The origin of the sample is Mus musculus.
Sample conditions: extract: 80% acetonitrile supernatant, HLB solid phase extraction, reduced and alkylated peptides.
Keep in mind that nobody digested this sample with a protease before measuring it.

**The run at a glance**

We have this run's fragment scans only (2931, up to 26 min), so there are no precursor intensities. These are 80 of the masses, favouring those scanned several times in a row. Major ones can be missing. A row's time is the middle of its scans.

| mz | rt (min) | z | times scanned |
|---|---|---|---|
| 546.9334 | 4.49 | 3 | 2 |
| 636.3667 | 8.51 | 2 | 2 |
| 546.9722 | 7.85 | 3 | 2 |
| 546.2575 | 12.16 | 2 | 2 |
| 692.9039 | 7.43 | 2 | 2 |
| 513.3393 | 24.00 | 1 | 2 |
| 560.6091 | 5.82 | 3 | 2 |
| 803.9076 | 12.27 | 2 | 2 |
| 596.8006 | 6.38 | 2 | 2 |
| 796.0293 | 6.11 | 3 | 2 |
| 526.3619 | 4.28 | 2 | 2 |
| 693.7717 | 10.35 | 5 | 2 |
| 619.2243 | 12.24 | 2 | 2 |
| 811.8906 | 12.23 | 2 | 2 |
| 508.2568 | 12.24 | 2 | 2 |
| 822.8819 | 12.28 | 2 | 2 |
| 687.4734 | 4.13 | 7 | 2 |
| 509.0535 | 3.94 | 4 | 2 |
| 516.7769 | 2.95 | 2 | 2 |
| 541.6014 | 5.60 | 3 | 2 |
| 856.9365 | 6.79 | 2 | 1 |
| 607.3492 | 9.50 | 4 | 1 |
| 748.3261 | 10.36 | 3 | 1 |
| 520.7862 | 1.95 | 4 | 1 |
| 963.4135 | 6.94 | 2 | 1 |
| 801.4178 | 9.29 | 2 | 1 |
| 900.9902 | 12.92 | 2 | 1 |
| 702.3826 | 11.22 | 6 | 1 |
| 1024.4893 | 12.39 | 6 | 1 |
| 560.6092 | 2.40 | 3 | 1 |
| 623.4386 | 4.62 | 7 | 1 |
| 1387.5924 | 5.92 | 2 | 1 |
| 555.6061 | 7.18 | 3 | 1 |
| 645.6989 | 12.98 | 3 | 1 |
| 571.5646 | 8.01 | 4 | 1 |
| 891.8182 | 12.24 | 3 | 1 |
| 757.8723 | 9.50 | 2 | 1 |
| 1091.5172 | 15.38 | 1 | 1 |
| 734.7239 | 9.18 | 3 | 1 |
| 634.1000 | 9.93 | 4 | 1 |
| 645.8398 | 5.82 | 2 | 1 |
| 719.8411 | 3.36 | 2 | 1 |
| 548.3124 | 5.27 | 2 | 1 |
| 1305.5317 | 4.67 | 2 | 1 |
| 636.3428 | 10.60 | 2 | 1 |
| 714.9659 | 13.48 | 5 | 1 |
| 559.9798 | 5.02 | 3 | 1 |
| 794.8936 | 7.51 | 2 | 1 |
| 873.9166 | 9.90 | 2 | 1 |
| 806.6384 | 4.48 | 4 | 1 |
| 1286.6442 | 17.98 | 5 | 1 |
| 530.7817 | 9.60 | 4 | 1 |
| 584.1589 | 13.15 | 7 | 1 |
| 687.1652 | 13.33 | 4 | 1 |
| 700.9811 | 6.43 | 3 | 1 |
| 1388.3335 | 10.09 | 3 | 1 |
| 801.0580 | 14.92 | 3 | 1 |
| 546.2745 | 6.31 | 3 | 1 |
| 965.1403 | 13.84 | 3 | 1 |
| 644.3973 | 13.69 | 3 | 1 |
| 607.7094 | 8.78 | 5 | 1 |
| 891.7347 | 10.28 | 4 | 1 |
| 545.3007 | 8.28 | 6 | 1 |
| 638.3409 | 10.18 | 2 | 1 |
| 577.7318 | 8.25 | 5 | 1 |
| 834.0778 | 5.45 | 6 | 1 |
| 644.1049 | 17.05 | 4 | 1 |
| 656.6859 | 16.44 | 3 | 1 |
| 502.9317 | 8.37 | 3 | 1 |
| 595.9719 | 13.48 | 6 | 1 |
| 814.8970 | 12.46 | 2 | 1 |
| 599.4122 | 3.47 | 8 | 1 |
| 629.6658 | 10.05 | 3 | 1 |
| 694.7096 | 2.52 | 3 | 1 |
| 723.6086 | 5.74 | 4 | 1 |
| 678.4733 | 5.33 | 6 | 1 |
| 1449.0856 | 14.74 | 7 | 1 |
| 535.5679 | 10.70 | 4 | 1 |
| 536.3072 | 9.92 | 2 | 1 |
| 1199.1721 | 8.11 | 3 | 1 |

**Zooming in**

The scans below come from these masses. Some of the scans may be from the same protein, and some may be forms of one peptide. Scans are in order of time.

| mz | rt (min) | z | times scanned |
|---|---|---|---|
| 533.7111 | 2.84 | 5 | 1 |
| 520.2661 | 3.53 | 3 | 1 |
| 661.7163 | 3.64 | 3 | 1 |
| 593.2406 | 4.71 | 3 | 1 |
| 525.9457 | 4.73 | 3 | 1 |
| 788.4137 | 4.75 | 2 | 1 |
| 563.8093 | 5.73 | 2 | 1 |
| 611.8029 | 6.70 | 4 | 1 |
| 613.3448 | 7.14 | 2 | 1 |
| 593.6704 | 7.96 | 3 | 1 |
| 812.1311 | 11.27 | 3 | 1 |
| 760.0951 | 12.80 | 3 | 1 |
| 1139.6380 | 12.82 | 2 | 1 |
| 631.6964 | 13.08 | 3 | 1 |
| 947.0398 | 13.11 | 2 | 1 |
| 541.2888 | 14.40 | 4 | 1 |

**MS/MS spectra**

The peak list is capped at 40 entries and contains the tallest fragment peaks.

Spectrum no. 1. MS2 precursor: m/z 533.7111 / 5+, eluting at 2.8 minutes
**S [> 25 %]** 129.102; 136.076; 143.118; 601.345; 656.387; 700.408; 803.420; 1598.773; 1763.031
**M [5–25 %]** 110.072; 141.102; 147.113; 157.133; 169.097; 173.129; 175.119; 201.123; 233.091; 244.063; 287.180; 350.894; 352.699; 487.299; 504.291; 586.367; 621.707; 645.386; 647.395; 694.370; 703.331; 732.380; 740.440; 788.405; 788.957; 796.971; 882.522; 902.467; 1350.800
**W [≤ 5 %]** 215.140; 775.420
Proposed peptide: ALRYPMAVGLNKGHKVTKNVSKPR
Probability: 99%
Competing matches: nothing close
Matched peaks: 175.12 y1 | 487.30 y4 | 586.37 y5 | 700.41 y6 | 647.40 y11^2+ | 1350.80 y12 | 796.97 y14^2+ | 1763.03 y16 | 504.29 b4 | 601.35 b5 | 732.38 b6 | 803.42 b7 | 157.13 a2 | 173.13 internal VT-CO | 201.12 internal VT | 110.07 Imm-H | 136.08 Imm-Y

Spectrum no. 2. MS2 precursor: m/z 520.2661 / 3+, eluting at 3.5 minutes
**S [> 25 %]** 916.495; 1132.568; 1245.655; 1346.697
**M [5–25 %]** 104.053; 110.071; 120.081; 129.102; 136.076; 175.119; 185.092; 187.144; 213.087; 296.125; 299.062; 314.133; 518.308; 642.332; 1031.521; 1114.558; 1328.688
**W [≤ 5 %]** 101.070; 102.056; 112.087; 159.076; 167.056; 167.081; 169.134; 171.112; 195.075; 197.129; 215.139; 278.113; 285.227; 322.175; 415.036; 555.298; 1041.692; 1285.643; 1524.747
Proposed peptide: DPTITDGSLSGPSRR
Probability: 90%
Competing matches: nothing close
Matched peaks: 175.12 y1 | 916.50 y9 | 1031.52 y10 | 1132.57 y11 | 1245.66 y12 | 1346.70 y13 | 213.09 b2 | 314.13 b3 | 555.30 y5-NH3 | 642.33 y6-NH3 | 1114.56 y11-H2O | 1328.69 y13-H2O | 195.08 b2-H2O | 296.13 b3-H2O | 185.09 a2 | 187.14 internal TI-CO | 197.13 internal TI-H2O | 215.14 internal TI | 112.09 Imm-R-NH3

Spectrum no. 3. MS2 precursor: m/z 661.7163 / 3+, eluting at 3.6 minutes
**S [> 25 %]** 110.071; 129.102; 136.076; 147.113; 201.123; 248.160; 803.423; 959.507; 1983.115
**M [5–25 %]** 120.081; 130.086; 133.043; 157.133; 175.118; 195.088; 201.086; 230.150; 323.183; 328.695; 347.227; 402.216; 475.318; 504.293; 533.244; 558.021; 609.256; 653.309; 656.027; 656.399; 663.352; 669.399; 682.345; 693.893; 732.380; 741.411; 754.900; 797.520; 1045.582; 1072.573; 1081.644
Compared with scan 1, the neutral mass is about 681.39 Da lighter. The peaks in common include that scan's b4, b6 and b7. Shifted by that mass: that scan's y12 to 669.40 (y6 here), y16 to 1081.64 (y10 here).
Proposed peptide: ALRYPMAVGLNKGHKVTK
Probability: 99%
Competing matches: nothing close
Matched peaks: 147.11 y1 | 248.16 y2 | 347.23 y3 | 475.32 y4 | 669.40 y6 | 1081.64 y10 | 504.29 b4 | 732.38 b6 | 803.42 b7 | 402.22 b7^2+ | 959.51 b9 | 754.90 b14^2+ | 129.10 y1-H2O | 130.09 y1-NH3 | 230.15 y2-H2O | 157.13 a2 | 656.03 parent-NH3^3+ | 1983.12 parent | 195.09 internal GH | 201.12 internal VT | 323.18 internal KGH | 110.07 Imm-H | 136.08 Imm-Y

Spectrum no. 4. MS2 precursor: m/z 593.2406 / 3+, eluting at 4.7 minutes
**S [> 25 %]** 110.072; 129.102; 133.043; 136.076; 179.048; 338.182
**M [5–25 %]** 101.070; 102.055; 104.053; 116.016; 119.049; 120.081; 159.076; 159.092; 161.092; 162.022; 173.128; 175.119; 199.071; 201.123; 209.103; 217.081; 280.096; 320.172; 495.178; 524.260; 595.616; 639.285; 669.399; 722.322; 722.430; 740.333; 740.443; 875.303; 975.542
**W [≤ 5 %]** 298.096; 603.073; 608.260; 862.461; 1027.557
Proposed peptide: SLHWDTYPSHC[Carbamidomethyl]NTC[Carbamidomethyl]
Probability: 99%
Competing matches: nothing close
Matched peaks: 179.05 y1 | 280.10 y2 | 875.30 y7 | 201.12 b2 | 338.18 b3 | 524.26 b4 | 639.29 b5 | 740.33 b6 | 320.17 b3-H2O | 722.32 b6-H2O | 173.13 a2 | 199.07 internal DT-H2O | 217.08 internal DT | 298.10 internal HC[Carbamidomethyl] | 110.07 Imm-H | 133.04 Imm-C(cam) | 136.08 Imm-Y | 159.09 Imm-W

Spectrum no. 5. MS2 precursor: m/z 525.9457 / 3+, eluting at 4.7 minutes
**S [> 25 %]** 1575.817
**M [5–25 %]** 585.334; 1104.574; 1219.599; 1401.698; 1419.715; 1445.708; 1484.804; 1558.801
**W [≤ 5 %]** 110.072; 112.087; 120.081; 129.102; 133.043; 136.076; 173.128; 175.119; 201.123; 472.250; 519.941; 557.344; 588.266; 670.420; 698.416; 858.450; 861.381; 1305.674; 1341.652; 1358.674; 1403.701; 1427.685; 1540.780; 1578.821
Proposed peptide: LSRDLIC[Carbamidomethyl]LC[Carbamidomethyl]RNR
Probability: 99%
Competing matches: nothing close
Matched peaks: 175.12 y1 | 1104.57 y8 | 1219.60 y9 | 201.12 b2 | 472.25 b4 | 585.33 b5 | 698.42 b6 | 858.45 b7 | 1401.70 b11 | 588.27 y4-NH3 | 861.38 y6-NH3 | 1358.67 y10-NH3 | 1445.71 y11-NH3 | 173.13 a2 | 670.42 a6 | 519.94 parent-H2O^3+ | 1575.82 parent | 112.09 Imm-R-NH3 | 133.04 Imm-C(cam)

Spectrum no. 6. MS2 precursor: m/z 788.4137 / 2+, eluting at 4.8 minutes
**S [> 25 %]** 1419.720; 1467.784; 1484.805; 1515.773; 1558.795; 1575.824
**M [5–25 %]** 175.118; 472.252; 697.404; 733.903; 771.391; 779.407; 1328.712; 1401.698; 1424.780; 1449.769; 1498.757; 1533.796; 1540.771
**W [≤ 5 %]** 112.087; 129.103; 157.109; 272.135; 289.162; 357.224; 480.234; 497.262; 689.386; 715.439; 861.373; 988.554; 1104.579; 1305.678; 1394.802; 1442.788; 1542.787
The same neutral mass as scan 5, in a different charge state and at about the same time. The peaks in common include scan 5's b4, b11, y1 and y8.
Proposed peptide: LSRDLIC[Carbamidomethyl]LC[Carbamidomethyl]RNR
Probability: 90%
Competing matches: nothing close
Matched peaks: 175.12 y1 | 289.16 y2 | 1104.58 y8 | 357.22 b3 | 472.25 b4 | 1401.70 b11 | 157.11 y1-H2O | 272.14 y2-NH3 | 861.37 y6-NH3 | 779.41 parent-H2O^2+ | 1575.82 parent | 112.09 Imm-R-NH3

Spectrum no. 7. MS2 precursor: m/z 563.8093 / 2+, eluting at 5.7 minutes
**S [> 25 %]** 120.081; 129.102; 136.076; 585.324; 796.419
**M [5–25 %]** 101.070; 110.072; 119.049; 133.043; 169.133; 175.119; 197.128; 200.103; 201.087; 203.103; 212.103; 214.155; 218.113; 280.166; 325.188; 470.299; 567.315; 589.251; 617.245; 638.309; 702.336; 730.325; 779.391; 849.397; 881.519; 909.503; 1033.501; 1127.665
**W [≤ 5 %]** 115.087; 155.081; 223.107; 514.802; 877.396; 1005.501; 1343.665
Proposed peptide: KLEVDPNIQA
Probability: 90%
Competing matches: nothing close
Matched peaks: 218.11 y2 | 470.30 b4 | 585.32 b5 | 796.42 b7 | 909.50 b8 | 200.10 y2-H2O | 201.09 y2-NH3 | 567.32 b5-H2O | 779.39 b7-NH3 | 325.19 internal PNI | 101.07 Imm-Q

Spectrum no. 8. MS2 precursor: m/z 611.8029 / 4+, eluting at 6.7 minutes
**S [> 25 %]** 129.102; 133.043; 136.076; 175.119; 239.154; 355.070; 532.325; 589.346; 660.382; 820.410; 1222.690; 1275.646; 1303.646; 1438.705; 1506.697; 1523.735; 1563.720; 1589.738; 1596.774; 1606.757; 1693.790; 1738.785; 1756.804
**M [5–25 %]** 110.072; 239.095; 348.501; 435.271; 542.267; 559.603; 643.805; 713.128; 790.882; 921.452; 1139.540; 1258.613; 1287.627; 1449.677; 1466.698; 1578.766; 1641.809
Proposed peptide: NRRC[Carbamidomethyl]NRGELFYGTC[Carbamidomethyl]AGPFLR
Probability: 99%
Competing matches: nothing close
Matched peaks: 175.12 y1 | 435.27 y3 | 532.33 y4 | 589.35 y5 | 660.38 y6 | 820.41 y7 | 921.45 y8 | 348.50 b8^3+ | 1303.65 b10 | 1466.70 b11 | 1523.74 b12 | 542.27 b13^3+ | 1139.54 b9-NH3 | 643.81 b10-NH3^2+ | 1449.68 b11-NH3 | 1506.70 b12-NH3 | 1606.76 b13-H2O | 1275.65 a10 | 1438.71 a11 | 133.04 Imm-C(cam) | 136.08 Imm-Y

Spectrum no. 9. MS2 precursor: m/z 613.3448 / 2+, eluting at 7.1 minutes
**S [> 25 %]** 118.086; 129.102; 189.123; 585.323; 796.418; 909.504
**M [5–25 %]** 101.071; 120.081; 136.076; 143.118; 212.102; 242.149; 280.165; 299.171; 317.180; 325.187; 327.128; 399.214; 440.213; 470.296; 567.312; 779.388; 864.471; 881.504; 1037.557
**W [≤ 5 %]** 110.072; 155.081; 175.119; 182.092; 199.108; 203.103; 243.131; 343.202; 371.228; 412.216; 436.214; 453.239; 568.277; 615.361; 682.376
Compared with scan 7, this peptide measures about 99.07 Da heavier. Shared peaks include scan 7's b4, b5, b7 and b8. Shifted by that mass: that scan's y2 to 317.18 (y3 here).
Proposed peptide: KLEVDPNIQAV
Probability: 99%
Competing matches: nothing close
Matched peaks: 118.09 y1 | 189.12 y2 | 317.18 y3 | 371.23 b3 | 470.30 b4 | 585.32 b5 | 682.38 b6 | 796.42 b7 | 909.50 b8 | 1037.56 b9 | 299.17 y3-H2O | 567.31 b5-H2O | 779.39 b7-NH3 | 881.50 a8 | 212.10 internal PN | 242.15 internal IQ | 243.13 internal LE | 325.19 internal PNI | 327.13 internal DPN | 440.21 internal DPNI | 101.07 Imm-Q

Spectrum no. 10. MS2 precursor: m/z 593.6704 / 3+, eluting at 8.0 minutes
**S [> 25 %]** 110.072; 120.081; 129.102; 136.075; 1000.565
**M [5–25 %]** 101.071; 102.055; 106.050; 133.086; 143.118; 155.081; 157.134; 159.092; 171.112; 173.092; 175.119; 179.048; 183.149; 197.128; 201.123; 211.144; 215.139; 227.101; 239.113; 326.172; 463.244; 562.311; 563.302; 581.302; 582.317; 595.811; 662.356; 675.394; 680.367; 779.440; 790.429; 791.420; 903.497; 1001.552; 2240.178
Proposed peptide: GLTHTAVVPLDLVKC[Carbamidomethyl]R
Probability: 99%
Competing matches: nothing close
Matched peaks: 175.12 y1 | 463.24 y3 | 562.31 y4 | 675.39 y5 | 790.43 y6 | 903.50 y7 | 1000.57 y8 | 171.11 b2 | 581.30 b6 | 680.37 b7 | 779.44 b8 | 662.36 b7-H2O | 143.12 a2 | 155.08 internal TA-H2O | 173.09 internal TA | 183.15 internal PL-CO | 197.13 internal VP | 211.14 internal PL | 215.14 internal LT | 239.11 internal TH | 326.17 internal PLD | 110.07 Imm-H

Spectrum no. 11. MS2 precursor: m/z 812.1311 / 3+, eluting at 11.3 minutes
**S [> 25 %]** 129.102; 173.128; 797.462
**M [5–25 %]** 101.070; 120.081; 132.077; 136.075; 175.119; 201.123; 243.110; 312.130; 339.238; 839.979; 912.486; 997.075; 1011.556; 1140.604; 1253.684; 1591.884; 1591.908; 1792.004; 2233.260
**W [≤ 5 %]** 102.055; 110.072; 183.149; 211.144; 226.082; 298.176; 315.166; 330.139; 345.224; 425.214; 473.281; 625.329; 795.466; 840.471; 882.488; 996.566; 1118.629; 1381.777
Proposed peptide: TVNQSLLSPLKLEVDPNIQAVR
Probability: 99%
Competing matches: nothing close
Matched peaks: 175.12 y1 | 345.22 y3 | 473.28 y4 | 797.46 y7 | 912.49 y8 | 1011.56 y9 | 1140.60 y10 | 1253.68 y11 | 1381.78 y12 | 1591.91 y14 | 839.98 y15^2+ | 1792.00 y16 | 996.57 y18^2+ | 201.12 b2 | 315.17 b3 | 425.21 b4-H2O | 625.33 b6-H2O | 173.13 a2 | 183.15 internal PL-CO | 211.14 internal PL | 243.11 internal NQ | 298.18 internal LSP | 312.13 internal NQS-H2O | 330.14 internal NQS | 339.24 internal PLK | 101.07 Imm-Q | 102.06 Imm-E | 997.08 y18^2+ isotope

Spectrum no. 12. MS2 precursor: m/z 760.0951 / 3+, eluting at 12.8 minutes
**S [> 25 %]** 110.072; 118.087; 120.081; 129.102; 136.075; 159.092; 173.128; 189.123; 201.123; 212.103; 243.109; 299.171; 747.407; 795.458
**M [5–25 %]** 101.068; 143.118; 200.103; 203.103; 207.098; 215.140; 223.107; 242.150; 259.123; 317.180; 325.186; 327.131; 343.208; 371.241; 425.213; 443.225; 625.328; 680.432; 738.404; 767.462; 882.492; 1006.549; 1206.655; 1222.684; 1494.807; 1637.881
Relative to scan 9, the neutral mass is about 1052.59 Da heavier. Recurring here: that scan's y1, y2 and y3.
Proposed peptide: TVNQSLLSPLKLEVDPNIQAV
Probability: 90%
Competing matches: nothing close
Matched peaks: 118.09 y1 | 189.12 y2 | 317.18 y3 | 201.12 b2 | 443.23 b4 | 299.17 y3-H2O | 425.21 b4-H2O | 625.33 b6-H2O | 738.40 b7-H2O | 173.13 a2 | 325.19 internal PNI | 327.13 internal DPN | 680.43 internal PLKLEV

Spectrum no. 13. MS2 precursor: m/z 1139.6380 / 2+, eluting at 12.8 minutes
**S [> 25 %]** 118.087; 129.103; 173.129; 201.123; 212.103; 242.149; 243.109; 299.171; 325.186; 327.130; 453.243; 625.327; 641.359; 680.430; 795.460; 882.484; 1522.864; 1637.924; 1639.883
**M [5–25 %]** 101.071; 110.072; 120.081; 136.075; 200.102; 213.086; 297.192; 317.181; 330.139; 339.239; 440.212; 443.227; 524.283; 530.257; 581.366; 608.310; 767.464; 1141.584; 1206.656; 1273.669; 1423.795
Same neutral mass as scan 12, at another charge and at about the same time. Shared peaks include that scan's b2, b4, y1 and y3.
Proposed peptide: TVNQSLLSPLKLEVDPNIQAV
Probability: 90%
Competing matches: nothing close
Matched peaks: 118.09 y1 | 317.18 y3 | 641.36 y6 | 201.12 b2 | 443.23 b4 | 530.26 b5 | 1423.80 b13 | 1522.86 b14 | 1637.92 b15 | 299.17 y3-H2O | 625.33 b6-H2O | 173.13 a2 | 325.19 internal PNI | 327.13 internal DPN | 330.14 internal NQS | 339.24 internal PLK | 440.21 internal DPNI | 453.24 internal PNIQ | 524.28 internal PNIQA | 581.37 internal PLKLE | 680.43 internal PLKLEV | 101.07 Imm-Q

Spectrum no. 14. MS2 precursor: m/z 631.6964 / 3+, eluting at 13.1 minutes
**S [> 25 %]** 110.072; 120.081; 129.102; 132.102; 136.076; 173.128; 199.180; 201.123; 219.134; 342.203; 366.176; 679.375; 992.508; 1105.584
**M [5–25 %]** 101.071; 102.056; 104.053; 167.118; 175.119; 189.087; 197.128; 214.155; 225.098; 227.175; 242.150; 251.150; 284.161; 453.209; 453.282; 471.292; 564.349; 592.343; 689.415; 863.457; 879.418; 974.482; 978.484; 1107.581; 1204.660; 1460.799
Proposed peptide: LIDLHSPSEIVKQITSI
Probability: 99%
Competing matches: nothing close
Matched peaks: 132.10 y1 | 219.13 y2 | 689.42 y6 | 227.18 b2 | 342.20 b3 | 592.34 b5 | 679.38 b6 | 863.46 b8 | 992.51 b9 | 1105.58 b10 | 1204.66 b11 | 1460.80 b13 | 201.12 y2-H2O | 974.48 b9-H2O | 199.18 a2 | 564.35 a5 | 189.09 internal TS | 214.16 internal QI-CO | 225.10 internal HS | 242.15 internal QI | 251.15 internal LH | 366.18 internal DLH | 453.21 internal DLHS | 471.29 internal KQIT | 101.07 Imm-Q | 102.06 Imm-E | 110.07 Imm-H

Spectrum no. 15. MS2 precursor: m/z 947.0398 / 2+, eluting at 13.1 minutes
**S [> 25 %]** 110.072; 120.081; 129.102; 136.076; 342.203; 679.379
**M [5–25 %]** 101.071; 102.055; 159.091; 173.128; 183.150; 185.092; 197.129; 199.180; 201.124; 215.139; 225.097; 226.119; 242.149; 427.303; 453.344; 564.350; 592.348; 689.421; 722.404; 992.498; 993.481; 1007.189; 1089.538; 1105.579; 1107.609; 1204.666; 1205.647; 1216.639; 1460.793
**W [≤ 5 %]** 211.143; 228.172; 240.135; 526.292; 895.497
Same neutral mass as scan 14, at another charge and at about the same time. The peaks in common include that scan's b3, b5, b6, b9, b10, b11, b13 and y6.
Proposed peptide: LIDLHSPSEIVKQITSI
Probability: 90%
Competing matches: nothing close
Matched peaks: 689.42 y6 | 342.20 b3 | 592.35 b5 | 679.38 b6 | 992.50 b9 | 1105.58 b10 | 1204.67 b11 | 1460.79 b13 | 201.12 y2-H2O | 722.40 b13-NH3^2+ | 199.18 a2 | 564.35 a5 | 101.07 Imm-Q | 102.06 Imm-E | 110.07 Imm-H

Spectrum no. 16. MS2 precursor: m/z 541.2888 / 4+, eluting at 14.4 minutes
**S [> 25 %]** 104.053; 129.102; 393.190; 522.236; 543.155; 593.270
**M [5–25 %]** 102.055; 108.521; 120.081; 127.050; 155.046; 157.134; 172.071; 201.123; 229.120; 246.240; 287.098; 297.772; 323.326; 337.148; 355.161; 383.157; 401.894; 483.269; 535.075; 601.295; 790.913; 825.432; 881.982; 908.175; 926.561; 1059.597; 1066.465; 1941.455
Proposed peptide: GNDIIAAAKRMALLMAEMSR
Probability: 90%
Competing matches: nothing close
Matched peaks: 393.19 y3 | 522.24 y4 | 593.27 y5 | 825.43 y15^2+ | 881.98 y16^2+ | 172.07 b2 | 287.10 b3 | 155.05 b2-NH3 | 383.16 b4-NH3 | 201.12 internal DI-CO | 229.12 internal DI | 102.06 Imm-E | 104.05 Imm-M

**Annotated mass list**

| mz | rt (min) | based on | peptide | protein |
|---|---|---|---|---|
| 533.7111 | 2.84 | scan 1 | ALRYPMAVGLNKGHKVTKNVSKPR | Rpl36 |
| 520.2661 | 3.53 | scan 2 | DPTITDGSLSGPSRR | Cald1 |
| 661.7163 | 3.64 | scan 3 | ALRYPMAVGLNKGHKVTK | Rpl36 |
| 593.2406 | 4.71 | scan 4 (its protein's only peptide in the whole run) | SLHWDTYPSHC[Carbamidomethyl]NTC[Carbamidomethyl] | Zg16 (rests on one peptide) |
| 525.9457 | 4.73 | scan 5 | LSRDLIC[Carbamidomethyl]LC[Carbamidomethyl]RNR | Defa21 |
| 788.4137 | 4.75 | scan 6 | LSRDLIC[Carbamidomethyl]LC[Carbamidomethyl]RNR | Defa21 |
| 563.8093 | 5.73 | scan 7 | KLEVDPNIQA | Krt8 (or a close relative) |
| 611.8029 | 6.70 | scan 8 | NRRC[Carbamidomethyl]NRGELFYGTC[Carbamidomethyl]AGPFLR | Defa21 |
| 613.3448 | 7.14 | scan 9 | KLEVDPNIQAV | Krt8 (or a close relative) |
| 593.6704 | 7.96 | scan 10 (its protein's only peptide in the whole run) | GLTHTAVVPLDLVKC[Carbamidomethyl]R | Slc25a3 (rests on one peptide) |
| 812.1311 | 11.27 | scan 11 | TVNQSLLSPLKLEVDPNIQAVR | Krt8 (or a close relative) |
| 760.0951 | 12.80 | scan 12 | TVNQSLLSPLKLEVDPNIQAV | Krt8 (or a close relative) |
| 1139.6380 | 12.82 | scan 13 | TVNQSLLSPLKLEVDPNIQAV | Krt8 (or a close relative) |
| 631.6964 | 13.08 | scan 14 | LIDLHSPSEIVKQITSI | Rps20 |
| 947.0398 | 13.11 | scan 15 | LIDLHSPSEIVKQITSI | Rps20 |
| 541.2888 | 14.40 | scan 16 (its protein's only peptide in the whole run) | GNDIIAAAKRMALLMAEMSR | Vcl (rests on one peptide) |

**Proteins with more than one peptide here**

- Scans 1 and 3: 2 peptides of Large ribosomal subunit protein eL36 (Rpl36, P47964). These scans cover residues 2-25 of its 105 residues.
- Scans 5, 6 and 8: 2 peptides of Alpha-defensin 21 (Defa21, Q8C1P2). These scans cover residues 58-87 of its 93 residues.
- Scans 7, 9, 11, 12 and 13: 4 peptides of Keratin, type II cytoskeletal 8 (Krt8, P11679). These scans cover residues 73-94 of its 490 residues.